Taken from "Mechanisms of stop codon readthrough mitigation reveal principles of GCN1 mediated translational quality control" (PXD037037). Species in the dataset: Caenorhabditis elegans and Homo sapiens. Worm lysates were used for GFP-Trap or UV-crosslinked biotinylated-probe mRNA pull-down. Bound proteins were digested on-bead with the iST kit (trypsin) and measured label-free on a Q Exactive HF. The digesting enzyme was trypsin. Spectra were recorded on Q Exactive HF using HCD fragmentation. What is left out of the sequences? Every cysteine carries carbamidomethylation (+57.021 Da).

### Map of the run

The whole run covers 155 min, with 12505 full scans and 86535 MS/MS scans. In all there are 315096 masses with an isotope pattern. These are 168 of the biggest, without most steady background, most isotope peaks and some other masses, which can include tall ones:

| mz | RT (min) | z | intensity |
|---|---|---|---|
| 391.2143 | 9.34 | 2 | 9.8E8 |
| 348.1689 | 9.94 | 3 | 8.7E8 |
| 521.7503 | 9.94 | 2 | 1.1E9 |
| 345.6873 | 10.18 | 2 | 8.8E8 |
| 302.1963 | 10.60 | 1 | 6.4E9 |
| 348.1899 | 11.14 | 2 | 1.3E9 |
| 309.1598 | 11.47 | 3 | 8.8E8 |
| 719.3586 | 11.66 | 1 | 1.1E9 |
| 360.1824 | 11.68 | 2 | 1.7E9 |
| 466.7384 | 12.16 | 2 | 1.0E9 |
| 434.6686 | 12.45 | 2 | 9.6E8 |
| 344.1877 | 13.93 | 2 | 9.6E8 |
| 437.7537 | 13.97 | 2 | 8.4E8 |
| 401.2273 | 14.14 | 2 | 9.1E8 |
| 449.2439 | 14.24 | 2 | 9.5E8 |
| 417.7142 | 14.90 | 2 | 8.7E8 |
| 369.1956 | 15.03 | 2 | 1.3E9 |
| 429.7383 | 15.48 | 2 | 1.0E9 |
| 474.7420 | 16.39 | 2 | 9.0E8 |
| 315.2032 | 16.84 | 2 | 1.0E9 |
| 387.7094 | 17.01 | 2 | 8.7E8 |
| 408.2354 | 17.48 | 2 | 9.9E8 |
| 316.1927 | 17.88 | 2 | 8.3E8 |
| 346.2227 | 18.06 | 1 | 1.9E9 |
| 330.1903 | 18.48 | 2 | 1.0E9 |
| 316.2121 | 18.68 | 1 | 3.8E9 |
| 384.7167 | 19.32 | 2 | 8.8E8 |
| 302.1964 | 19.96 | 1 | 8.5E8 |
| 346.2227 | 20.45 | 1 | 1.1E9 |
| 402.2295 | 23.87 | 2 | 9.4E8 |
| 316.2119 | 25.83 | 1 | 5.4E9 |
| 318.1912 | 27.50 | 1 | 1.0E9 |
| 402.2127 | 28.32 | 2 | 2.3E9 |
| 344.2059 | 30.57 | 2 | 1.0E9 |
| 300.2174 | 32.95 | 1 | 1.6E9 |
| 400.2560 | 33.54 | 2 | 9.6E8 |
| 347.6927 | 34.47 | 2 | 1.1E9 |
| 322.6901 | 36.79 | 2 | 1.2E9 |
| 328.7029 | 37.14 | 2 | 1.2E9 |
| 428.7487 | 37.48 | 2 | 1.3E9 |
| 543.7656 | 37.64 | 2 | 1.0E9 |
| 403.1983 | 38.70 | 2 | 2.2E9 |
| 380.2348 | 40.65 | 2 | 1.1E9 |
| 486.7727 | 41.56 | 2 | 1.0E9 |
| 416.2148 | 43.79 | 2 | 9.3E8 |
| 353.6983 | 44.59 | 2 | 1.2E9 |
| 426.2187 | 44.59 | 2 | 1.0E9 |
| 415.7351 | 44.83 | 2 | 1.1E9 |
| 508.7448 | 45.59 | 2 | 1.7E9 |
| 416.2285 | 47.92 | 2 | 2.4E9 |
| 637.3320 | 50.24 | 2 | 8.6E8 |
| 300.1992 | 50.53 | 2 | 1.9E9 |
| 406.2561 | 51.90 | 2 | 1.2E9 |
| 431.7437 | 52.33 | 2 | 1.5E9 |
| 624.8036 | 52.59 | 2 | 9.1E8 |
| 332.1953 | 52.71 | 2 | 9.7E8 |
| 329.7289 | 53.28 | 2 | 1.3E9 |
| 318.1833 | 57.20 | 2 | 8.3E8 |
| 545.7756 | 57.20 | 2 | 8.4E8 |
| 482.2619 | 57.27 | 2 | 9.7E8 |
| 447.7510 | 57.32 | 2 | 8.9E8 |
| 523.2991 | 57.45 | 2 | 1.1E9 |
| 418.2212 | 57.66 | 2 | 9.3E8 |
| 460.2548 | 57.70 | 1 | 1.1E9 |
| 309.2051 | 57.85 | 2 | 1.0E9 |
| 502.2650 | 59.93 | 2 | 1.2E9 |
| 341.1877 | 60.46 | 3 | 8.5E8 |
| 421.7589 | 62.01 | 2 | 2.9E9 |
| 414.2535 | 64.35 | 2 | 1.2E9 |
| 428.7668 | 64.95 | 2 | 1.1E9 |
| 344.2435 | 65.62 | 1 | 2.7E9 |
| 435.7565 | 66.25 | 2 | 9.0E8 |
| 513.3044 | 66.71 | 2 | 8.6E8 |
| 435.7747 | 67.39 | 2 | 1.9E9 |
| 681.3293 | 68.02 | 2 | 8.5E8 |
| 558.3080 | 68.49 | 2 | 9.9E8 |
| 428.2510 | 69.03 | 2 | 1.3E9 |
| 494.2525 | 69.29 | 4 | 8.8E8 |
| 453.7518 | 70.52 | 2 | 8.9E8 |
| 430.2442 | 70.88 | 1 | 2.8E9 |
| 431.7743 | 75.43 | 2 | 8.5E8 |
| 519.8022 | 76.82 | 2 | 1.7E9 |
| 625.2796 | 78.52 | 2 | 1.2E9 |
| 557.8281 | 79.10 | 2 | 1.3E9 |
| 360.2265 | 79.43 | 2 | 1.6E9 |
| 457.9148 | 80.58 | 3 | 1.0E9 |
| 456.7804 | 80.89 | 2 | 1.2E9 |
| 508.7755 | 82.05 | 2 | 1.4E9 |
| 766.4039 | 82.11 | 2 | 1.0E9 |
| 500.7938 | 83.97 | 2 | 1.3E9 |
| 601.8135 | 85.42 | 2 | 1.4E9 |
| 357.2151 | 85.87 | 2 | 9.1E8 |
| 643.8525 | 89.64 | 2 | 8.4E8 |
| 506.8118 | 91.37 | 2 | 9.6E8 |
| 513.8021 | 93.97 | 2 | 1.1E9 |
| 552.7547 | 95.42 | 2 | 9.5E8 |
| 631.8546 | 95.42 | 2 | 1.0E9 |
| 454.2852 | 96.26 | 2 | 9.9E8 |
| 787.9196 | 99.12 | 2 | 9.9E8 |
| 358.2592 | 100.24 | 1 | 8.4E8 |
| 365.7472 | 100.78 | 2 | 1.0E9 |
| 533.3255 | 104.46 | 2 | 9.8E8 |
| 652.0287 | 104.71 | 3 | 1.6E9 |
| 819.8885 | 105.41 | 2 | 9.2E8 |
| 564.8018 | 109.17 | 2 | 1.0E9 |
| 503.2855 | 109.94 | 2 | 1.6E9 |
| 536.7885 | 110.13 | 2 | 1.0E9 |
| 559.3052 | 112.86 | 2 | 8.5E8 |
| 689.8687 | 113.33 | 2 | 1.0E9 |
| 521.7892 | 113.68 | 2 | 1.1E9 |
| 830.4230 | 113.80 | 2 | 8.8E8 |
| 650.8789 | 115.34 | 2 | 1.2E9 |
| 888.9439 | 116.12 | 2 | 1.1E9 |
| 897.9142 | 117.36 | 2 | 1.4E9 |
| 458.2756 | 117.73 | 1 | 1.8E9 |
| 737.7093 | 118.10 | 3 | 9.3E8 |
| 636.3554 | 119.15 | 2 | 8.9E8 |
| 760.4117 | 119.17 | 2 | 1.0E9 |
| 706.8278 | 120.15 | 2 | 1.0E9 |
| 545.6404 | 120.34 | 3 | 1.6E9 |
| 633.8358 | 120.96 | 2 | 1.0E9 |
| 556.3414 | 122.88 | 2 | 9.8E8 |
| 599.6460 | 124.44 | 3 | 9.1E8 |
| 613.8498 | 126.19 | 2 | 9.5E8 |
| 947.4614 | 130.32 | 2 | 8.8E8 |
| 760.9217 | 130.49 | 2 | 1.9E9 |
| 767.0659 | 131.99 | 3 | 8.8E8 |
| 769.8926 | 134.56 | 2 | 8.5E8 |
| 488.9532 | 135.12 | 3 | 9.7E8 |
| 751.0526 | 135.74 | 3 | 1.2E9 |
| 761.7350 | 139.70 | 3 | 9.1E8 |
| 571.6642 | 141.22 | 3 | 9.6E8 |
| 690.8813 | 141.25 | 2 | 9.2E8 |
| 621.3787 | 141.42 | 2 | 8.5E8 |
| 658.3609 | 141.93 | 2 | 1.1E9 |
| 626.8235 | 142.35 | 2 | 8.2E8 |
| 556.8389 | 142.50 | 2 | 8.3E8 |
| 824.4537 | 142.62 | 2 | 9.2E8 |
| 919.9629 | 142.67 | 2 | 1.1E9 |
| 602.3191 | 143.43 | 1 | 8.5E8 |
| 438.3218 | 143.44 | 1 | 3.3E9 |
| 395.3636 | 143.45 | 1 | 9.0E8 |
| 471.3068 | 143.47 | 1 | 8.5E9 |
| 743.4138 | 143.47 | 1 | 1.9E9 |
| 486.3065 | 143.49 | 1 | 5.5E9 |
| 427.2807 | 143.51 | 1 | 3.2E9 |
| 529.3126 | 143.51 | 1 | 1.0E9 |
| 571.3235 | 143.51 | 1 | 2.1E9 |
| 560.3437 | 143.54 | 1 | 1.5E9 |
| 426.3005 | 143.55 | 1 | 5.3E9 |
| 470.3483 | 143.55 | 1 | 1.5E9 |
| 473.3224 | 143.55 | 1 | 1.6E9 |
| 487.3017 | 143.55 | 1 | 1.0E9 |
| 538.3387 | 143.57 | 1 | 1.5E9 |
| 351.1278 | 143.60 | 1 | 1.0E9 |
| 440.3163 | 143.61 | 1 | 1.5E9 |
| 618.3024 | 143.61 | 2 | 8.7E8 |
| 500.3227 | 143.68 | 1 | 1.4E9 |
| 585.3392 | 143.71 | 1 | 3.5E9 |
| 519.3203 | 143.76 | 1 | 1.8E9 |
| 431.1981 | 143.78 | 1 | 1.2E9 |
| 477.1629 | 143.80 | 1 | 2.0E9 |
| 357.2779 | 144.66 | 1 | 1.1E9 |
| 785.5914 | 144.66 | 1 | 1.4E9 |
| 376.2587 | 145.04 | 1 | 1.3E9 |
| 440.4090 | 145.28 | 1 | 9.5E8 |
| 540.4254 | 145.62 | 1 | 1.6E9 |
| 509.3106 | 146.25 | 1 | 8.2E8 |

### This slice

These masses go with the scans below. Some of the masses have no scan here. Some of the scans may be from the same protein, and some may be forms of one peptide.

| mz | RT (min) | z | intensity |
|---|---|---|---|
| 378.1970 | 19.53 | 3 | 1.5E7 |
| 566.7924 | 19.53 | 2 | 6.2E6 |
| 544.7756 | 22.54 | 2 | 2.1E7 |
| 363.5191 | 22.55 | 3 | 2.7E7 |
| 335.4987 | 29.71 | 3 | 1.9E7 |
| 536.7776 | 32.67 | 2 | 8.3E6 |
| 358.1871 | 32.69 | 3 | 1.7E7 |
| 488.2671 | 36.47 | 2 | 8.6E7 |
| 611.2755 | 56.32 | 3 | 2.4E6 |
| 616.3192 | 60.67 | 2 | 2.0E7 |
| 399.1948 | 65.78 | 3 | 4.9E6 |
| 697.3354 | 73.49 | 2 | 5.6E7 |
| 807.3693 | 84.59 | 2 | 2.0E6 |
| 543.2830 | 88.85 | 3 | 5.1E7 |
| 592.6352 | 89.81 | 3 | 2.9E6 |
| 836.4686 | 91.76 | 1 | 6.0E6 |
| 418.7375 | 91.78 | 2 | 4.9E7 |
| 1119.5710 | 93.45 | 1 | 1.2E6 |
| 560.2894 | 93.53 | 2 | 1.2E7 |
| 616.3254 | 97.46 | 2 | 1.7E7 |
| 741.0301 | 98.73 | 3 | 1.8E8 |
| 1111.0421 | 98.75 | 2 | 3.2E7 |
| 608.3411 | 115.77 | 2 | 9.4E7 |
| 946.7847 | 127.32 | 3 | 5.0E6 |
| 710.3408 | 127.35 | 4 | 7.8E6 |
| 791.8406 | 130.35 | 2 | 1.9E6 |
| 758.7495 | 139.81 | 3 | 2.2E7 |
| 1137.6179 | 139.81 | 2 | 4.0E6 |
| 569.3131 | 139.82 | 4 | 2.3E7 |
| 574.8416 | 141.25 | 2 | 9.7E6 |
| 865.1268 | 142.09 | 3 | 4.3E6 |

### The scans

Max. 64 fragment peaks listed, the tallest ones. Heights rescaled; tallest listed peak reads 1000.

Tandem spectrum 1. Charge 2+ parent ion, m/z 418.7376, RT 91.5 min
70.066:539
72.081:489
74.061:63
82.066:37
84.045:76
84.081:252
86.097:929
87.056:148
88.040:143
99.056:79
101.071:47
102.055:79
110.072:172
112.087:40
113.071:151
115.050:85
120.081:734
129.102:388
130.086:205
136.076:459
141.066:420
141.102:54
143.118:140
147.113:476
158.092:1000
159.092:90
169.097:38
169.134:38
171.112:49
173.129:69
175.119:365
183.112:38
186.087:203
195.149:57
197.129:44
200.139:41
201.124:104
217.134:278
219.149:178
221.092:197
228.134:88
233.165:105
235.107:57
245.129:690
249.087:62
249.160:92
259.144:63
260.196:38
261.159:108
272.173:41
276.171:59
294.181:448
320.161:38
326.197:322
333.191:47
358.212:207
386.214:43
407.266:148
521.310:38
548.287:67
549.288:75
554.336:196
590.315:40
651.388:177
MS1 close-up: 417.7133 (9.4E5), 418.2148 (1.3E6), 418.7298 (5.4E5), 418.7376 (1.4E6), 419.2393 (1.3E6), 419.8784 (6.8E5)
Peptide: NAPFIFK
Conf.: confident
Alternatives: -
Interpreted peaks: 70.066 (imm. P); 84.081 (imm. K-NH3); 86.097 (imm. L/I); 87.056 (a1); 120.081 (imm. F); 129.102 (y1-H2O); 130.086 (y1-NH3); 141.102 (internal AP-CO); 147.113 (y1); 158.092 (a2); 169.097 (internal AP); 186.087 (b2); 217.134 (internal PF-CO); 233.165 (internal FI-CO); 245.129 (internal PF); 261.159 (internal FI); 276.171 (y2-H2O); 294.181 (y2); 326.197 (y5^2); 358.212 (internal PFI); 407.266 (y3); 554.336 (y4); 651.388 (y5)

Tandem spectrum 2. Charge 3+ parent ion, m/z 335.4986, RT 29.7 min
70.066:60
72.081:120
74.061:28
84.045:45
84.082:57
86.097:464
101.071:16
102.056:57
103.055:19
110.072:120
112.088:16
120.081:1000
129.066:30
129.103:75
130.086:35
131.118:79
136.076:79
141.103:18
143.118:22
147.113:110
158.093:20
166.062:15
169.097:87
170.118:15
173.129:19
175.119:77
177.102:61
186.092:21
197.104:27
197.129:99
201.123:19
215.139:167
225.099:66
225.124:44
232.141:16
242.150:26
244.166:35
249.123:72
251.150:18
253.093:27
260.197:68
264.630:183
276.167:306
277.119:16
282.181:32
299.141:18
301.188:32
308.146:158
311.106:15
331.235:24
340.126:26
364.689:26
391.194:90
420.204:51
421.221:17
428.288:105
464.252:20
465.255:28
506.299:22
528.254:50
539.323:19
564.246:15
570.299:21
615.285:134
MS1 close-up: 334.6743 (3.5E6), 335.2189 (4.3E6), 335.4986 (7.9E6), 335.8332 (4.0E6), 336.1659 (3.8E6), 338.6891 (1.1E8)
Peptide: FEISHDTR
Conf.: confident
Alternatives: -
Interpreted peaks: 74.061 (imm. T); 84.045 (imm. E-H2O); 86.097 (imm. L/I); 102.056 (imm. E); 110.072 (imm. H); 112.088 (imm. R-NH3); 120.081 (imm. F); 158.093 (y1-NH3); 173.129 (internal IS-CO); 175.119 (y1); 197.104 (internal SH-CO); 201.123 (internal IS); 225.099 (internal SH); 249.123 (a2); 253.093 (internal HD); 264.630 (y4^2); 276.167 (y2); 277.119 (b2); 299.141 (y5-H2O^2); 308.146 (y5^2); 340.126 (internal SHD); 364.689 (y6^2); 391.194 (y3); 420.204 (y7-H2O^2); 528.254 (y4); 615.285 (y5)

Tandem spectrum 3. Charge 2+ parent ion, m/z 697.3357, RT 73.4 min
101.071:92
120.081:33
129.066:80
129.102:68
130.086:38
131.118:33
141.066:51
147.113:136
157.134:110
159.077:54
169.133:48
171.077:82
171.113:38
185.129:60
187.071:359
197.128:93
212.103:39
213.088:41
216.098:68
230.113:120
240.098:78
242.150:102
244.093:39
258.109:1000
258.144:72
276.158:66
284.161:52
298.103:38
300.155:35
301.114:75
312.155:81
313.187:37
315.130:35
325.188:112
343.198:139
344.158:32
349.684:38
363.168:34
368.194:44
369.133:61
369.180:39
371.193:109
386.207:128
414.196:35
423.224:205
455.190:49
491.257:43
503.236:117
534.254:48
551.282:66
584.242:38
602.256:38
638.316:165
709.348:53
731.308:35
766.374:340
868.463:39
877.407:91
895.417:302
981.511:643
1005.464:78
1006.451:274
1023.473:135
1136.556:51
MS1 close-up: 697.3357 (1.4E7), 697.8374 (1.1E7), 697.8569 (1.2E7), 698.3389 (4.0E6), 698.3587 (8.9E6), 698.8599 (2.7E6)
Peptide: ADALQEGASQFEK
Conf.: confident
Alternatives: -
Interpreted peaks: 101.071 (imm. Q); 120.081 (imm. F); 129.066 (internal GA); 129.102 (y1-H2O); 130.086 (y1-NH3); 147.113 (y1); 157.134 (internal AL-CO); 159.077 (a2); 185.129 (internal AL); 187.071 (b2); 216.098 (internal SQ); 230.113 (a3); 240.098 (b3-H2O); 242.150 (internal LQ); 258.109 (b3); 258.144 (y2-H2O); 276.158 (y2); 300.155 (internal DAL); 313.187 (internal ALQ); 315.130 (internal QEG); 343.198 (a4); 344.158 (internal GASQ); 363.168 (internal SQF); 371.193 (b4); 423.224 (y3); 503.236 (y9-H2O^2); 534.254 (y4-NH3); 551.282 (y4); 638.316 (y5); 709.348 (y6); 766.374 (y7); 877.407 (y8-H2O); 895.417 (y8); 1005.464 (y9-H2O); 1006.451 (y9-NH3); 1023.473 (y9); 1136.556 (y10)

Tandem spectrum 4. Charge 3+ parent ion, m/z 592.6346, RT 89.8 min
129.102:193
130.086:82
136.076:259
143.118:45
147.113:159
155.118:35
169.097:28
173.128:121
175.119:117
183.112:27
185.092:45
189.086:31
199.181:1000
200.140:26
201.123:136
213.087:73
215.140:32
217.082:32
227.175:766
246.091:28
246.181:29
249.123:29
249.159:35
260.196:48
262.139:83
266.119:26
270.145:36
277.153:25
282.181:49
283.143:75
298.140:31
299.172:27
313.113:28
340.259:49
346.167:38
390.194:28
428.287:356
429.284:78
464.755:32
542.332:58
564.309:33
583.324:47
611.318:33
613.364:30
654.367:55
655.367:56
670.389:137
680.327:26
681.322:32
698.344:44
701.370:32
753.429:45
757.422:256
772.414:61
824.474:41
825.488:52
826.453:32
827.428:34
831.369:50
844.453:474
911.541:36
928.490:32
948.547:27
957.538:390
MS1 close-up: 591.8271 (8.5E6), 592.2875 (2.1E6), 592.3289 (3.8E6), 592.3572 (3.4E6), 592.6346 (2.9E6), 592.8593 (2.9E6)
Peptide: no reliable match
Several fragments fit a peptide of similar m/z: LLLSSGANPALK [z=2] - 147.113 (y1); 227.175 (b2); 260.196 (y2); 340.259 (b3); 428.287 (y4); 542.332 (y5); 613.364 (y6); 670.389 (y7); 757.422 (y8); 844.453 (y9); 957.538 (y10)

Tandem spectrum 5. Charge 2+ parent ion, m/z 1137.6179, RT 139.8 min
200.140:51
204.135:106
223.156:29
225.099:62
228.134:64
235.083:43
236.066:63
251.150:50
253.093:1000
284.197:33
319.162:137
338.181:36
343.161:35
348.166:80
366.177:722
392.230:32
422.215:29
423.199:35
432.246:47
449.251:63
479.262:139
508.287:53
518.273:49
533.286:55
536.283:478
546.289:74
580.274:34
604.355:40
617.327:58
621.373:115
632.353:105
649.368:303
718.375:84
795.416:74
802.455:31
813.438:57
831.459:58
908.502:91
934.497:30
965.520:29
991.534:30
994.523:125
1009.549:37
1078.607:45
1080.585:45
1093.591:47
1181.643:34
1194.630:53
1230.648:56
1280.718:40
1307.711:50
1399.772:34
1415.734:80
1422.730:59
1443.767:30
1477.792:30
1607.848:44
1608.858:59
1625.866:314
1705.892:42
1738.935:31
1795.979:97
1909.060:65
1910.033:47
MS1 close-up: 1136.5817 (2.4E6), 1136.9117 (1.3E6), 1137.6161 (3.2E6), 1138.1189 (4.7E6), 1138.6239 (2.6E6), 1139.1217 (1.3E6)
Peptide: DHILGLPIGQHVYLTANIDGK
Conf.: confident
Alternatives: -
Interpreted peaks: 200.140 (internal NI-CO); 204.135 (y2); 223.156 (internal HI-CO); 225.099 (a2); 228.134 (internal NI); 235.083 (b2-H2O); 251.150 (internal HI); 253.093 (b2); 284.197 (internal ILG); 319.162 (y3); 338.181 (a3); 343.161 (internal NID); 348.166 (b3-H2O); 366.177 (b3); 422.215 (internal GQHV); 432.246 (y4); 479.262 (b4); 508.287 (a5); 518.273 (b5-H2O); 533.286 (internal PIGQH); 536.283 (b5); 546.289 (y5); 617.327 (y6); 621.373 (a6); 632.353 (b12-NH3^2); 649.368 (b6); 718.375 (y7); 813.438 (y15^2); 831.459 (y8); 994.523 (y9); 1093.591 (y10); 1181.643 (b11); 1230.648 (y11); 1280.718 (b12); 1415.734 (y13); 1443.767 (b13); 1607.848 (y15-H2O); 1608.858 (y15-H2O 13C); 1625.866 (y15); 1795.979 (y17); 1909.060 (y18)

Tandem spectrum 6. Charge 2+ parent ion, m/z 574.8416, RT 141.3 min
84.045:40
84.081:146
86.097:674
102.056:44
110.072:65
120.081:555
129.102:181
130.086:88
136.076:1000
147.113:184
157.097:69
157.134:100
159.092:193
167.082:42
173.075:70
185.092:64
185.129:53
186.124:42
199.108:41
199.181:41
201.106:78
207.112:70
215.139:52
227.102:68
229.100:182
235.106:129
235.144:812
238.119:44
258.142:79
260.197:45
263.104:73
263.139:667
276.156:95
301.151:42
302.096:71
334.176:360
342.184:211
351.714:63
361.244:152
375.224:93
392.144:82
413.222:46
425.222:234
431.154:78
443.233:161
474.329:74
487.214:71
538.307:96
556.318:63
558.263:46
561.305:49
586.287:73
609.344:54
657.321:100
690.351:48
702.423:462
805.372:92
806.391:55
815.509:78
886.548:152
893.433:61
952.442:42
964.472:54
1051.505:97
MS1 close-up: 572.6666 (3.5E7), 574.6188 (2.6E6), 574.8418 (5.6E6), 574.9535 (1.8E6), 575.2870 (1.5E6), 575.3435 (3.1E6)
Peptide: VYALPMLTIK
Conf.: confident
Alternatives: -
Interpreted peaks: 84.081 (imm. K-NH3); 86.097 (imm. L/I); 129.102 (y1-H2O); 130.086 (y1-NH3); 136.076 (imm. Y); 147.113 (y1); 157.134 (internal AL-CO); 185.129 (internal AL); 201.106 (internal PM-CO); 207.112 (internal YA-CO); 215.139 (internal LT); 229.100 (internal PM); 235.106 (internal YA); 235.144 (a2); 260.197 (y2); 263.139 (b2); 334.176 (b3); 342.184 (internal LPM); 351.714 (y6^2); 361.244 (y3); 413.222 (internal ALPM); 443.233 (internal PMLT); 474.329 (y4); 556.318 (internal PMLTI); 702.423 (y6); 815.509 (y7); 886.548 (y8)

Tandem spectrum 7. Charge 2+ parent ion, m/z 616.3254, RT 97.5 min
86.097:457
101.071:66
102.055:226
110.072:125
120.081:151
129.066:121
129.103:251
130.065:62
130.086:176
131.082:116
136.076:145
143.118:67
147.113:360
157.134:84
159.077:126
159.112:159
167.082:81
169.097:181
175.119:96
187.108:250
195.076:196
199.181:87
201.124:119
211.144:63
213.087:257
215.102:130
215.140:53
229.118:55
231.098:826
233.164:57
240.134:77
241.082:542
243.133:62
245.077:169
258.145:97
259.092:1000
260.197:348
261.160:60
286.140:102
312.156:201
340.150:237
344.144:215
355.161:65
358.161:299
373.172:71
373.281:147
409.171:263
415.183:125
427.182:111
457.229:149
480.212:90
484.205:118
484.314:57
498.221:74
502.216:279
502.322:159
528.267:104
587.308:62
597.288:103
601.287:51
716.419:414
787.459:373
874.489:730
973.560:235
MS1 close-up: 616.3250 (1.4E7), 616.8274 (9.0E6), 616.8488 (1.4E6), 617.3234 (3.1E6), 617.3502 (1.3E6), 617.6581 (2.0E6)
Peptide: EEVSAVDEIIK
Conf.: confident
Alternatives: -
Interpreted peaks: 86.097 (imm. L/I); 102.055 (a1); 129.103 (y1-H2O); 130.086 (y1-NH3); 131.082 (internal SA-CO); 147.113 (y1); 159.077 (internal SA); 159.112 (internal VS-CO); 169.097 (internal VS-H2O); 187.108 (internal VS); 201.124 (internal EV-CO); 215.102 (internal VD); 215.140 (internal EI-CO); 229.118 (internal EV); 231.098 (a2); 240.134 (internal VSA-H2O); 241.082 (b2-H2O); 243.133 (internal EI); 245.077 (internal DE); 258.145 (internal VSA); 259.092 (b2); 260.197 (y2); 286.140 (internal AVD); 340.150 (b3-H2O); 344.144 (internal VDE); 358.161 (b3); 373.172 (internal SAVD); 373.281 (y3); 415.183 (internal AVDE); 427.182 (b4-H2O); 457.229 (internal VDEI); 484.314 (y4-H2O); 498.221 (b5-H2O); 502.322 (y4); 597.288 (b6-H2O); 716.419 (y6); 787.459 (y7); 874.489 (y8); 973.560 (y9)

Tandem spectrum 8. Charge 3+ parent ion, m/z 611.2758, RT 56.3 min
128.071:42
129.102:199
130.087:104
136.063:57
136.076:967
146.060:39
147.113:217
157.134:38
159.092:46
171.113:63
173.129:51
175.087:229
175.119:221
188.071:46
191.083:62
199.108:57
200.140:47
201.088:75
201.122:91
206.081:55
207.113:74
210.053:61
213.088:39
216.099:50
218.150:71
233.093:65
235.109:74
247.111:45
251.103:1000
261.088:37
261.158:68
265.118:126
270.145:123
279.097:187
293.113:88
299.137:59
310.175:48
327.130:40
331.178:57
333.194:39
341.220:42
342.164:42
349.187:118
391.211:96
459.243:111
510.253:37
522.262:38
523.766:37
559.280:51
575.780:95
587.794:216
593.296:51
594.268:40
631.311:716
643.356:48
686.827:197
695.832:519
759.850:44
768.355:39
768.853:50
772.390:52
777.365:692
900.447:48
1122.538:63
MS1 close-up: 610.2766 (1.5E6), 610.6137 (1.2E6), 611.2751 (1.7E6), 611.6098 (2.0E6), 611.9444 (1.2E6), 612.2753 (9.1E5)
Peptide: DYYESGAEQEESLRR
Conf.: confident
Alternatives: -
Interpreted peaks: 136.076 (imm. Y); 173.129 (internal SL-CO); 175.119 (y1); 201.088 (internal AE); 201.122 (internal SL); 216.099 (internal SGA); 251.103 (a2); 261.088 (b2-H2O); 265.118 (internal YE-CO); 279.097 (b2); 293.113 (internal YE); 459.243 (y7^2); 523.766 (y8^2); 559.280 (y9^2); 587.794 (y10^2); 631.311 (y11^2); 643.356 (y5-NH3); 686.827 (y12-H2O^2); 695.832 (y12^2); 768.355 (y13-H2O^2); 768.853 (y13-NH3^2); 772.390 (y6-NH3); 777.365 (y13^2); 900.447 (y7-NH3)

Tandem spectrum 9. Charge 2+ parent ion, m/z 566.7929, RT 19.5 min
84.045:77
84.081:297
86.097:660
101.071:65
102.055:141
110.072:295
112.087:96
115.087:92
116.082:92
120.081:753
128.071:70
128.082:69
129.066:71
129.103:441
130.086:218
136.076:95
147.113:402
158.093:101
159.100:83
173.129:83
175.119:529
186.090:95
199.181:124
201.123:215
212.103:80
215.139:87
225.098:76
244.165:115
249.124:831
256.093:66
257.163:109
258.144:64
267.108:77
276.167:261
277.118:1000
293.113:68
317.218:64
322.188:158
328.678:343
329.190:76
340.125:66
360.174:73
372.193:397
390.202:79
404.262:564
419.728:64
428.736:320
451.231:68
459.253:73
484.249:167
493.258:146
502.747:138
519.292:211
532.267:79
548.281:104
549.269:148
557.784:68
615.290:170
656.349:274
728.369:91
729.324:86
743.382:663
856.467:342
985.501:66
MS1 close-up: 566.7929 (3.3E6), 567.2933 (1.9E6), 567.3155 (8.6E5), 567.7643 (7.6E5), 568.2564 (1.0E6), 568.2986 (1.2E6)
Against scan 2, this peptide measures about 128.10 Da heavier. The peaks in common include that scan's b2. Moved by the same mass, divided by the ion's charge: scan 2's y2 to 404.262 (y3 here), y3 to 519.292 (y4 here), y4 to 656.349 (y5 here), y4^2 to 328.678 (y5^2 here), y5 to 743.382 (y6 here).
Peptide: FEISHDTRK
Conf.: confident
Alternatives: -
Interpreted peaks: 84.045 (imm. E-H2O); 84.081 (imm. K-NH3); 86.097 (imm. L/I); 102.055 (imm. E); 110.072 (imm. H); 112.087 (imm. R-NH3); 120.081 (imm. F); 129.103 (y1-H2O); 130.086 (y1-NH3); 147.113 (y1); 173.129 (internal IS-CO); 201.123 (internal IS); 225.098 (internal SH); 249.124 (a2); 277.118 (b2); 328.678 (y5^2); 340.125 (internal SHD); 372.193 (y6^2); 390.202 (b3); 404.262 (y3); 419.728 (y7-H2O^2); 428.736 (y7^2); 484.249 (y8-H2O^2); 493.258 (y8^2); 519.292 (y4); 557.784 (prec-H2O^2); 656.349 (y5); 729.324 (b6); 743.382 (y6); 856.467 (y7); 985.501 (y8)

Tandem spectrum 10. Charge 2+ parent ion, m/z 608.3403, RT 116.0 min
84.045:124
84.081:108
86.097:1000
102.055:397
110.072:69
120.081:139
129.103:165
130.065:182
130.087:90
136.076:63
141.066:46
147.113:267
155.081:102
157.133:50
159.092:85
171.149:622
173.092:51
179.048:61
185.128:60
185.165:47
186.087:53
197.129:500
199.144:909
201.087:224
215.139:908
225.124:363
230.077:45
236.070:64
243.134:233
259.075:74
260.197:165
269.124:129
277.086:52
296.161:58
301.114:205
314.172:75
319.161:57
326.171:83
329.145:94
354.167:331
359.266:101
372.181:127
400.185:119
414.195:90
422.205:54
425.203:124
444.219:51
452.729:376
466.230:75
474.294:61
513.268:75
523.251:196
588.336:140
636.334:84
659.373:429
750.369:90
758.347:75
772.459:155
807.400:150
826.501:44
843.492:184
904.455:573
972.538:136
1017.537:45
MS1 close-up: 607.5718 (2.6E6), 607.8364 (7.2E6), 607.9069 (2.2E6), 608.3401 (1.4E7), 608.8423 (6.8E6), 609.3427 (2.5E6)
Peptide: VVIPGNLGFGDK
Conf.: confident
Alternatives: -
Interpreted peaks: 84.081 (imm. K-NH3); 86.097 (imm. L/I); 120.081 (imm. F); 129.103 (y1-H2O); 130.087 (y1-NH3); 147.113 (y1); 171.149 (a2); 199.144 (b2); 269.124 (internal PGN); 319.161 (y3); 444.219 (y9-NH3^2); 452.729 (y9^2); 466.230 (y4); 523.251 (y5); 636.334 (y6); 807.400 (y8); 904.455 (y9); 1017.537 (y10)
Probable co-eluting peptide: ELEALANDVLK [z=2] - 243.134 (b2); 260.197 (y2); 359.266 (y3); 474.294 (y4); 588.336 (y5); 659.373 (y6); 772.459 (y7); 843.492 (y8); 972.538 (y9)

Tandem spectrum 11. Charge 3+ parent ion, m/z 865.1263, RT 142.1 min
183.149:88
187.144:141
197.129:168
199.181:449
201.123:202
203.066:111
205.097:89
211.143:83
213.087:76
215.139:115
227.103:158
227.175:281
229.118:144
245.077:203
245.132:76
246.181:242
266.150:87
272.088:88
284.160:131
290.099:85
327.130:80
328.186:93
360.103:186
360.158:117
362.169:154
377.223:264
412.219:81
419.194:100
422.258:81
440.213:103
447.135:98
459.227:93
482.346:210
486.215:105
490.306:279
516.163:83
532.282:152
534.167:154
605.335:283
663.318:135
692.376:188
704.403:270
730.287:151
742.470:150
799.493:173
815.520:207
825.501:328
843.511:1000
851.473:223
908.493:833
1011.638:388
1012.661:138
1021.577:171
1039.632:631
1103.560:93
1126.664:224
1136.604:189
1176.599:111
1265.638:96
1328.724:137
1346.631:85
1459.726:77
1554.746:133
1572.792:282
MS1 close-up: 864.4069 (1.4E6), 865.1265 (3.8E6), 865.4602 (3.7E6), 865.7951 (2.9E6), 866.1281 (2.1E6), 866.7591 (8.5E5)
Peptide: IIVRPYTPVSSDEDLGFVDLMVK
Conf.: confident
Alternatives: -
Interpreted peaks: 197.129 (internal PV); 199.181 (a2); 201.123 (internal DL-CO); 203.066 (internal SD); 205.097 (internal GF); 227.175 (b2); 229.118 (internal DL); 245.077 (internal DE); 245.132 (internal LM); 246.181 (y2); 266.150 (internal PVS-H2O); 272.088 (internal SSD-H2O); 284.160 (internal PVS); 290.099 (internal SSD); 328.186 (internal VDL); 360.103 (internal DED); 360.158 (internal DLM); 362.169 (internal PYT); 377.223 (y3); 419.194 (internal GFVD); 422.258 (b7^2); 447.135 (internal SDED); 459.227 (internal PYTP); 482.346 (b4); 490.306 (y4); 605.335 (y5); 704.403 (y6); 815.520 (a7); 825.501 (b7-H2O); 843.511 (b7); 851.473 (y7); 908.493 (y8); 1011.638 (a9); 1021.577 (y9); 1039.632 (b9); 1126.664 (b10); 1136.604 (y10); 1265.638 (y11); 1328.724 (b12); 1554.746 (y14); 1572.792 (b14)

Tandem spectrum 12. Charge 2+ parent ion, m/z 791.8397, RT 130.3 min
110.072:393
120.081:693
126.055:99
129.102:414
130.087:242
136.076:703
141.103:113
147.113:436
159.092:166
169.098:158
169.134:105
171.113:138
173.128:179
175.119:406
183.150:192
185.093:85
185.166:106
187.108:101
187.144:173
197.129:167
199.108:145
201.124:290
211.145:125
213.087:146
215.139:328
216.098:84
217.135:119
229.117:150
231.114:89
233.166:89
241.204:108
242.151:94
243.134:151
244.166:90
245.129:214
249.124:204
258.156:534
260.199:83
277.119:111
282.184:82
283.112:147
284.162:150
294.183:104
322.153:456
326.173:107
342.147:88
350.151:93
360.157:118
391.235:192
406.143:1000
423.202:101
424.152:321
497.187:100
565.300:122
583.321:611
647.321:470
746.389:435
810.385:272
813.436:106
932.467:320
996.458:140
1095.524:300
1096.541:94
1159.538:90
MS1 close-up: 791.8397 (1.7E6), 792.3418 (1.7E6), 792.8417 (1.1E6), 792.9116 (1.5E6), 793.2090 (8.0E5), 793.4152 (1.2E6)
Peptide: EFM(ox)YWYPIDM(ox)R
Conf.: confident
Alternatives: -
Interpreted peaks: 120.081 (imm. F); 136.076 (imm. Y); 159.092 (imm. W); 175.119 (y1); 249.124 (a2); 258.156 (y2-CH4SO); 277.119 (b2); 322.153 (y2); 326.173 (internal PID); 360.157 (b3-CH4SO); 406.143 (b3-H2O); 424.152 (b3); 497.187 (internal M(ox)YW); 583.321 (y5-CH4SO); 647.321 (y5); 746.389 (y6-CH4SO); 810.385 (y6); 932.467 (y7-CH4SO); 996.458 (y7); 1095.524 (y8-CH4SO); 1159.538 (y8)

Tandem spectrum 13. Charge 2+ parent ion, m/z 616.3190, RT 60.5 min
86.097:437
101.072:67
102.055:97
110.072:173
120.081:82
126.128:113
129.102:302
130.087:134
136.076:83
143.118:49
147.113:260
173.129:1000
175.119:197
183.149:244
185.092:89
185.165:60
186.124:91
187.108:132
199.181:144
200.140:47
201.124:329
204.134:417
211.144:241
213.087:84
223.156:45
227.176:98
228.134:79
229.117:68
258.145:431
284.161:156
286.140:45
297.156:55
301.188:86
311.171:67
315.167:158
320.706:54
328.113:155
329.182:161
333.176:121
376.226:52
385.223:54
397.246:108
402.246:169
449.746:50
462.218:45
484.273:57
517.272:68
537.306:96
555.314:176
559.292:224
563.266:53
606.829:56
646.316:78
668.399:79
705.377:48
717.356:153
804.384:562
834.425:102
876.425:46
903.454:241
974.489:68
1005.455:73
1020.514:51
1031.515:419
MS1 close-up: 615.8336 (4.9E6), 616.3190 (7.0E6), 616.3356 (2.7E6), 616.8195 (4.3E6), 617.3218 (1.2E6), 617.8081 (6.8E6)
Peptide: SIGAVSAEDNIR
Conf.: confident
Alternatives: -
Interpreted peaks: 86.097 (imm. L/I); 102.055 (imm. E); 173.129 (a2); 175.119 (y1); 187.108 (internal VS); 200.140 (internal NI-CO); 201.124 (b2); 228.134 (internal NI); 258.145 (b3); 301.188 (a4); 311.171 (b4-H2O); 315.167 (internal GAVS); 329.182 (b4); 385.223 (y3-NH3); 402.246 (y3); 517.272 (y4); 646.316 (y5); 717.356 (y6); 804.384 (y7); 903.454 (y8); 974.489 (y9); 1031.515 (y10)

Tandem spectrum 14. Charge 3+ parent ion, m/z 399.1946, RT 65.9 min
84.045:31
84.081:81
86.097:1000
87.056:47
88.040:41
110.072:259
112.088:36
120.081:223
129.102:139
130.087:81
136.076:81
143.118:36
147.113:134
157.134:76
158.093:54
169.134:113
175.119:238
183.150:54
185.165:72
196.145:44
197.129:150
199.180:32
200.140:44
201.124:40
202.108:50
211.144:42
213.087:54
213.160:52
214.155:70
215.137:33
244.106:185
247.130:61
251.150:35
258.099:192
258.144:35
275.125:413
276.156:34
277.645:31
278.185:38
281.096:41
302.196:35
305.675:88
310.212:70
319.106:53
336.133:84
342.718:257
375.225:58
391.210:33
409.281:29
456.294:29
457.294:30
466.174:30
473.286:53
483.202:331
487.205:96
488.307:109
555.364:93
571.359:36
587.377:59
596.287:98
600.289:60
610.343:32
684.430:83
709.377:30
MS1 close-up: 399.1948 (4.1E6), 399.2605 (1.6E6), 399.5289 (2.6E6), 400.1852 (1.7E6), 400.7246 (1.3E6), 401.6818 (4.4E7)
Peptide: HHPDLIFCR(cit)
Conf.: doubtful
Alternatives: -
Interpreted peaks: 86.097 (imm. L/I); 88.040 (imm. D); 110.072 (imm. H); 120.081 (imm. F); 158.093 (y1-H2O); 213.087 (internal PD); 244.106 (b4^2); 247.130 (a2); 275.125 (b2); 319.106 (y2-NH3); 336.133 (y2); 466.174 (y3-NH3); 483.202 (y3); 487.205 (b4); 596.287 (y4); 600.289 (b5); 709.377 (y5)

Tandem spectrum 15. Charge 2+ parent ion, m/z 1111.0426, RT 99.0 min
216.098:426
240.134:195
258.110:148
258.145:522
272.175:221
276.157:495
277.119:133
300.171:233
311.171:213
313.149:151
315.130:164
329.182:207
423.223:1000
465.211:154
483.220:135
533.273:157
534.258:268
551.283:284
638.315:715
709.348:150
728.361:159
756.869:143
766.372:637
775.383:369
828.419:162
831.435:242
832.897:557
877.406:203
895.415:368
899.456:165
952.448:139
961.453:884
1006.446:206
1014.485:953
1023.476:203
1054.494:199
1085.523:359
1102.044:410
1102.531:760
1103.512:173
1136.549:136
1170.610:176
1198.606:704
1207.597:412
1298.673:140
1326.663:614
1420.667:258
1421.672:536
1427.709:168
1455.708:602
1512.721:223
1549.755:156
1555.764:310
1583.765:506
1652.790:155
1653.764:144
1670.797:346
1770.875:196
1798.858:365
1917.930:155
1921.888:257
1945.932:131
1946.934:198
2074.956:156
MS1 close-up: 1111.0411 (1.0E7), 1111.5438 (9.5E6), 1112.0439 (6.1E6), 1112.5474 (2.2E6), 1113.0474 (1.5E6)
Relative to scan 3, the neutral mass is about 827.41 Da heavier. Recurring here: scan 3's y3, y4, y5, y6, y7, y8, y9 and y10. Moved by the same mass: that scan's b2 to 1014.485 (b9 here), b3 to 1085.523 (b10 here), b4 to 1198.606 (b11 here).
Peptide: LSQLDDRADALQEGASQFEK
Conf.: confident
Alternatives: -
Interpreted peaks: 216.098 (internal SQ); 258.110 (internal QE); 258.145 (y2-H2O); 276.157 (y2); 277.119 (internal FE); 311.171 (b3-H2O); 315.130 (internal QEG); 329.182 (b3); 423.223 (y3); 533.273 (y4-H2O); 534.258 (y4-NH3); 551.283 (y4); 638.315 (y5); 709.348 (y6); 728.361 (b13^2); 756.869 (b14^2); 766.372 (y7); 775.383 (y14^2); 828.419 (b7); 832.897 (y15^2); 877.406 (y8-H2O); 895.415 (y8); 899.456 (b8); 1006.446 (y9-NH3); 1014.485 (b9); 1023.476 (y9); 1054.494 (y19^2); 1085.523 (b10); 1102.044 (prec-H2O^2); 1102.531 (prec-NH3^2); 1136.549 (y10); 1170.610 (a11); 1198.606 (b11); 1207.597 (y11); 1298.673 (a12); 1326.663 (b12); 1427.709 (a13); 1455.708 (b13); 1512.721 (b14); 1549.755 (y14); 1555.764 (a15); 1583.765 (b15); 1652.790 (b16-H2O); 1653.764 (b16-NH3); 1670.797 (b16); 1798.858 (b17); 1917.930 (a18); 1945.932 (b18); 1946.934 (b18 13C); 2074.956 (b19)

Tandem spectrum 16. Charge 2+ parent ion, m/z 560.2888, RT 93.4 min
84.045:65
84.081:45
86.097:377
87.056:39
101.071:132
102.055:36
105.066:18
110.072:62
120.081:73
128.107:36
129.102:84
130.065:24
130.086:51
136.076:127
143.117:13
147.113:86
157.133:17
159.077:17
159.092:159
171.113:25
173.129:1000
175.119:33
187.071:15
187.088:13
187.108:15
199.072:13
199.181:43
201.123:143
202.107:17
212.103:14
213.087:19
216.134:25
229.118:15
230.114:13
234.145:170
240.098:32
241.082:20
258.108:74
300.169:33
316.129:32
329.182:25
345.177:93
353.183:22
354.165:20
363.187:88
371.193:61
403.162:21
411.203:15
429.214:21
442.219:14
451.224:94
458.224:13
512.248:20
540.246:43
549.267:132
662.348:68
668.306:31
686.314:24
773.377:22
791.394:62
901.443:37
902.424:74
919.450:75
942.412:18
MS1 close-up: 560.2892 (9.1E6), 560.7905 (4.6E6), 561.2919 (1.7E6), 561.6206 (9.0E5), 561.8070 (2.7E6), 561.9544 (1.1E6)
Peptide: SIQELWESK
Conf.: confident
Alternatives: -
Interpreted peaks: 84.045 (imm. E-H2O); 84.081 (imm. K-NH3); 86.097 (imm. L/I); 101.071 (imm. Q); 102.055 (imm. E); 129.102 (y1-H2O); 130.086 (y1-NH3); 147.113 (y1); 159.092 (imm. W); 173.129 (a2); 201.123 (b2); 216.134 (y2-H2O); 230.114 (internal QE-CO); 234.145 (y2); 240.098 (internal QE-H2O); 258.108 (internal QE); 300.169 (internal LW); 316.129 (internal WE); 329.182 (b3); 345.177 (y3-H2O); 353.183 (internal IQE-H2O); 363.187 (y3); 371.193 (internal IQE); 403.162 (internal WES); 411.203 (internal ELW-H2O); 429.214 (internal ELW); 451.224 (y7-H2O^2); 458.224 (b4); 549.267 (y4); 662.348 (y5); 773.377 (y6-H2O); 791.394 (y6); 901.443 (y7-H2O); 902.424 (y7-NH3); 919.450 (y7)

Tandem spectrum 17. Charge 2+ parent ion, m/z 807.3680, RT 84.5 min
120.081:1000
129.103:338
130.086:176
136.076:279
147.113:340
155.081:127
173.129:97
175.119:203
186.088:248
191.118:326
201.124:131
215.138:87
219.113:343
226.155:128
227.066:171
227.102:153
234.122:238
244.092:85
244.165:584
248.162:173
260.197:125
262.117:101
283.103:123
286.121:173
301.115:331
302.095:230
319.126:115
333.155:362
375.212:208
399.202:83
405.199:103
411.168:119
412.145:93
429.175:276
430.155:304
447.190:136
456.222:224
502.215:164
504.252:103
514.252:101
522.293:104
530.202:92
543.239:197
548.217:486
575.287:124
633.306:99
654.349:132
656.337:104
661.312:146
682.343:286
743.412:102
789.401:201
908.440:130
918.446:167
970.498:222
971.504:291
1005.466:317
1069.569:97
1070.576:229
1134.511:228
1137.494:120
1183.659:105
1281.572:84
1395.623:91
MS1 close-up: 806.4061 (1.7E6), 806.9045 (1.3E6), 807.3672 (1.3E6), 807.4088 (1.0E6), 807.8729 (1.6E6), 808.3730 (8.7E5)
Peptide: FANFESNTQAEMPK
Conf.: confident
Alternatives: -
Interpreted peaks: 120.081 (imm. F); 129.103 (y1-H2O); 130.086 (y1-NH3); 147.113 (y1); 191.118 (a2); 219.113 (b2); 226.155 (y2-H2O); 244.165 (y2); 333.155 (b3); 375.212 (y3); 504.252 (y4); 575.287 (y5); 918.446 (y8); 1005.466 (y9); 1134.511 (y10); 1281.572 (y11); 1395.623 (y12)

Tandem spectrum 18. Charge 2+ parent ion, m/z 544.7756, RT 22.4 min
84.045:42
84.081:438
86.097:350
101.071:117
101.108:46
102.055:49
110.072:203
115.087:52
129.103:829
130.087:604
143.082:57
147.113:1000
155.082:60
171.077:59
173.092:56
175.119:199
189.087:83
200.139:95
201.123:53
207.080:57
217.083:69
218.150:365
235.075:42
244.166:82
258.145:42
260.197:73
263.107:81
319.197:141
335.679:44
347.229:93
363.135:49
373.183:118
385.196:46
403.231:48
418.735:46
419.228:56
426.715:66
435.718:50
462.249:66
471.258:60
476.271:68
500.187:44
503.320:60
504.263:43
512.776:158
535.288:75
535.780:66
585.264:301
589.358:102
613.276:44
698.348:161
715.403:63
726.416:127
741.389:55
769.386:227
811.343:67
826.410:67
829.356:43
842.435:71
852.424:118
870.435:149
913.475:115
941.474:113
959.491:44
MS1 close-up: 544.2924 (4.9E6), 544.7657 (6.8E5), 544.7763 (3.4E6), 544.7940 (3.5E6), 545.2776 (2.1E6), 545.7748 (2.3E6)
Peptide: M(ox)SQHLESLK
Conf.: confident
Alternatives: -
Interpreted peaks: 84.045 (imm. E-H2O); 84.081 (imm. K-NH3); 86.097 (imm. L/I); 101.071 (imm. Q); 101.108 (imm. K); 102.055 (imm. E); 110.072 (imm. H); 129.103 (y1-H2O); 130.087 (y1-NH3); 147.113 (y1); 171.077 (b2-CH4SO); 207.080 (a2); 235.075 (b2); 260.197 (y2); 347.229 (y3); 363.135 (b3); 418.735 (y7-H2O^2); 419.228 (y7-NH3^2); 462.249 (y8-H2O^2); 471.258 (y8^2); 476.271 (y4); 500.187 (b4); 512.776 (prec-CH4SO^2); 589.358 (y5); 613.276 (b5); 726.416 (y6); 811.343 (b7-H2O); 829.356 (b7)
Probable co-eluting peptide: SERPDLATAK [z=2] - 217.083 (b2); 218.150 (y2); 319.197 (y3); 373.183 (b3); 503.320 (y5); 585.264 (b5); 698.348 (b6); 715.403 (y7); 769.386 (b7); 870.435 (b8); 941.474 (b9)

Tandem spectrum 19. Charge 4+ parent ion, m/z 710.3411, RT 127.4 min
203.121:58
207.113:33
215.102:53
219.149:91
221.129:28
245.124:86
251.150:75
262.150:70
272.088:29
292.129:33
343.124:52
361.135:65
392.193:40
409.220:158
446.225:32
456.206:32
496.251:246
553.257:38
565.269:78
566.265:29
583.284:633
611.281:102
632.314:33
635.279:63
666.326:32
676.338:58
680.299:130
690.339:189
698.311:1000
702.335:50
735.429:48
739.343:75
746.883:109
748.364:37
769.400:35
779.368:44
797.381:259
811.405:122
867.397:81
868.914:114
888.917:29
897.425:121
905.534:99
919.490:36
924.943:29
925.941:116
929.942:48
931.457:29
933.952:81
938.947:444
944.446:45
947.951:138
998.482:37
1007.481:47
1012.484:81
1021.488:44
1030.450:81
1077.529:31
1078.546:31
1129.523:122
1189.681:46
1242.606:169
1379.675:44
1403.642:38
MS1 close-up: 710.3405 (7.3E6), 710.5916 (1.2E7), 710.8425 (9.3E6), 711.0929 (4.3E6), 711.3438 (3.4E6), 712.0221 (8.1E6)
Peptide: SGDTIHQQYVLHLEDGTFVDSSFSR
Conf.: confident
Alternatives: -
Interpreted peaks: 215.102 (internal VD); 245.124 (y2-NH3); 251.150 (internal IH); 262.150 (y2); 292.129 (internal QY); 343.124 (b4-H2O); 361.135 (b4); 392.193 (y3-NH3); 409.220 (y3); 456.206 (b5-H2O); 496.251 (y4); 565.269 (b10^2); 566.265 (y5-NH3); 583.284 (y5); 611.281 (b6); 680.299 (y6-H2O); 690.339 (b12^2); 698.311 (y6); 739.343 (b7); 746.883 (b13^2); 779.368 (y7-H2O); 797.381 (y7); 811.405 (b14^2); 867.397 (b8); 868.914 (b15^2); 888.917 (b16-NH3^2); 897.425 (b16^2); 938.947 (b17-H2O^2); 944.446 (y8); 947.951 (b17^2); 1012.484 (b18-H2O^2); 1021.488 (b18^2); 1030.450 (b9); 1129.523 (b10); 1242.606 (b11); 1379.675 (b12)

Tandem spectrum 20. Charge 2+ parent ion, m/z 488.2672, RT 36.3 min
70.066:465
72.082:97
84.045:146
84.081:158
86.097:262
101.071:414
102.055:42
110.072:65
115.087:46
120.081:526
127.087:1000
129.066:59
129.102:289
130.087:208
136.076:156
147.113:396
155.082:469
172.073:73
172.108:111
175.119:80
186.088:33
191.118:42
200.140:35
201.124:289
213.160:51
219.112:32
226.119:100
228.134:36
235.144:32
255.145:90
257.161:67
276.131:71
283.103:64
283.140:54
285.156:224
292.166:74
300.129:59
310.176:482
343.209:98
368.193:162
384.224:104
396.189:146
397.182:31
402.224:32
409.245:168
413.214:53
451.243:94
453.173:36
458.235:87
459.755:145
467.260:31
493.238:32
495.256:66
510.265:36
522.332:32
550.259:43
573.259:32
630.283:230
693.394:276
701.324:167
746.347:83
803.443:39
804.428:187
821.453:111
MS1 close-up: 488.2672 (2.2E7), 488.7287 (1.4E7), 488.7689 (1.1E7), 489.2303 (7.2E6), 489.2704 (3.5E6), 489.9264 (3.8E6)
Peptide: GPQGNIVYK
Conf.: confident
Alternatives: -
Interpreted peaks: 70.066 (imm. P); 72.082 (imm. V); 84.045 (imm. Q-NH3); 84.081 (imm. K-NH3); 86.097 (imm. L/I); 101.071 (imm. Q); 127.087 (a2); 129.102 (y1-H2O); 130.087 (y1-NH3); 136.076 (imm. Y); 147.113 (y1); 155.082 (b2); 172.073 (internal GN); 186.088 (internal QG); 200.140 (internal NI-CO); 213.160 (internal IV); 226.119 (internal PQ); 228.134 (internal NI); 255.145 (a3); 283.140 (b3); 285.156 (internal GNI); 292.166 (y2-H2O); 300.129 (internal QGN); 310.176 (y2); 384.224 (internal GNIV); 397.182 (internal PQGN); 409.245 (y3); 413.214 (internal QGNI); 451.243 (y8-NH3^2); 459.755 (y8^2); 510.265 (internal PQGNI); 522.332 (y4); 550.259 (b6-NH3); 693.394 (y6); 804.428 (y7-NH3); 821.453 (y7)

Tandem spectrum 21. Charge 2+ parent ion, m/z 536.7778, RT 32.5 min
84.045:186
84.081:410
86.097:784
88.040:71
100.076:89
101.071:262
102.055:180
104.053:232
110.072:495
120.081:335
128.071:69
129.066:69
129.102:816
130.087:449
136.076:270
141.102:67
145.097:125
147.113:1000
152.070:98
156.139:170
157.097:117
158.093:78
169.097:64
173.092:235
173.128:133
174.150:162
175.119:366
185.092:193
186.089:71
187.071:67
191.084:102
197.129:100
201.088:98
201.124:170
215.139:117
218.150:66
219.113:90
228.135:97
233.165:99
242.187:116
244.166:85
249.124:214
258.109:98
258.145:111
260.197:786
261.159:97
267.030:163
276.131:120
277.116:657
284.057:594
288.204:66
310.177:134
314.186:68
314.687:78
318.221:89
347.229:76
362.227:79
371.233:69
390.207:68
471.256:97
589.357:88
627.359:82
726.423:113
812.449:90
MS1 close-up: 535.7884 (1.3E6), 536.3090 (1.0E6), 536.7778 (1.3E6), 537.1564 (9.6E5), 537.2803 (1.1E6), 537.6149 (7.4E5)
Compared with scan 18, this peptide measures about 16.00 Da lighter. Recurring here: scan 18's y1, y2, y3, y5 and y8^2.
Peptide: MSQHLESLK
Conf.: confident
Alternatives: -
Interpreted peaks: 84.045 (imm. E-H2O); 84.081 (imm. K-NH3); 86.097 (imm. L/I); 101.071 (imm. Q); 102.055 (imm. E); 104.053 (imm. M); 110.072 (imm. H); 129.102 (y1-H2O); 130.087 (y1-NH3); 147.113 (y1); 191.084 (a2); 242.187 (y2-H2O); 260.197 (y2); 347.229 (y3); 471.256 (y8^2); 589.357 (y5)

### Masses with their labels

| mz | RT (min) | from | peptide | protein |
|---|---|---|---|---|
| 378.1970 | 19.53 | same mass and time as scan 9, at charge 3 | FEISHDTRK | hpo-19 |
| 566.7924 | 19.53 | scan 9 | FEISHDTRK | hpo-19 |
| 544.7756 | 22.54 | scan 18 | M(ox)SQHLESLK | hpo-19 |
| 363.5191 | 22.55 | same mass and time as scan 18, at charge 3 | M(ox)SQHLESLK | hpo-19 |
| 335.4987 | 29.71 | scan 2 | FEISHDTR | hpo-19 |
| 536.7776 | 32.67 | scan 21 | MSQHLESLK | hpo-19 |
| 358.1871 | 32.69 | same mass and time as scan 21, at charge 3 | MSQHLESLK | hpo-19 |
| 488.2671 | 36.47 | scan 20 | GPQGNIVYK | hpo-19 |
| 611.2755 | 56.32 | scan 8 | DYYESGAEQEESLRR | FMN hydroxy acid dehydrogenase domain-containing protein (B1GRK5) |
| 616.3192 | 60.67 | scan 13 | SIGAVSAEDNIR | mif-2 |
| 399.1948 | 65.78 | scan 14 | HHPDLIFCR(cit) (only a guess) | PHF5A, if the peptide is right |
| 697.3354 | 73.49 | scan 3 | ADALQEGASQFEK | snb-1 |
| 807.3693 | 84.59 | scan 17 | FANFESNTQAEMPK | FMN hydroxy acid dehydrogenase domain-containing protein (B1GRK5) |
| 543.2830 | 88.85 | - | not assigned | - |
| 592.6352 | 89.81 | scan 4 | not assigned | - |
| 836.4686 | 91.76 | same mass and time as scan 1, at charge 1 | NAPFIFK | fkb-5 |
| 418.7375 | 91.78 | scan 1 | NAPFIFK | fkb-5 |
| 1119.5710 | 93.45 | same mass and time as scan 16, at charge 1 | SIQELWESK | lars-1 |
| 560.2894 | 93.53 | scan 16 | SIQELWESK | lars-1 |
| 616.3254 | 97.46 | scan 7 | EEVSAVDEIIK | lars-1 |
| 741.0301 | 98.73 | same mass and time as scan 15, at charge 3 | LSQLDDRADALQEGASQFEK | snb-1 |
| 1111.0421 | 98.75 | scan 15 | LSQLDDRADALQEGASQFEK | snb-1 |
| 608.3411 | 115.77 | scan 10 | VVIPGNLGFGDK | fkb-5 |
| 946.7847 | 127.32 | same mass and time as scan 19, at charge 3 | SGDTIHQQYVLHLEDGTFVDSSFSR | fkb-5 |
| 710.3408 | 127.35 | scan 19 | SGDTIHQQYVLHLEDGTFVDSSFSR | fkb-5 |
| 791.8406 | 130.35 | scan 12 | EFM(ox)YWYPIDM(ox)R | lars-1 |
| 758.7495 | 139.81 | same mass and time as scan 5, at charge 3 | DHILGLPIGQHVYLTANIDGK | hpo-19 |
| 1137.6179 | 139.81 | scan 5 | DHILGLPIGQHVYLTANIDGK | hpo-19 |
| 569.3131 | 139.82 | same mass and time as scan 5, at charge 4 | DHILGLPIGQHVYLTANIDGK | hpo-19 |
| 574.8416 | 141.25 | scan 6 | VYALPMLTIK | lars-1 |
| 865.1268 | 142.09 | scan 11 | IIVRPYTPVSSDEDLGFVDLMVK | hpo-19 |

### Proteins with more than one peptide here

- Scans 1, 10 and 19: 3 peptides of peptidylprolyl isomerase (fkb-5, Q95Q60). These scans cover residues 140-151 and 206-237 of its 300 residues.
- Scans 2, 5, 9, 11, 18, 20 and 21: 6 peptides of NADH-cytochrome b5 reductase (hpo-19, O16521). These scans cover residues 59-67, 76-119, 135-143 and 152-160 of its 309 residues.
- Scans 3 and 15: 2 peptides of Synaptobrevin-1 (snb-1, O02495). These scans cover residues 52-71 of its 109 residues.
- Scans 6, 7, 12 and 16: 4 peptides of Leucine--tRNA ligase (lars-1, Q09996). These scans cover residues 20-28, 124-134, 373-382 and 663-673 of its 1186 residues.
- Scans 8 and 17: 2 peptides of FMN hydroxy acid dehydrogenase domain-containing protein (CELE_F41E6.5, B1GRK5). These scans cover residues 26-40 and 187-200 of its 371 residues.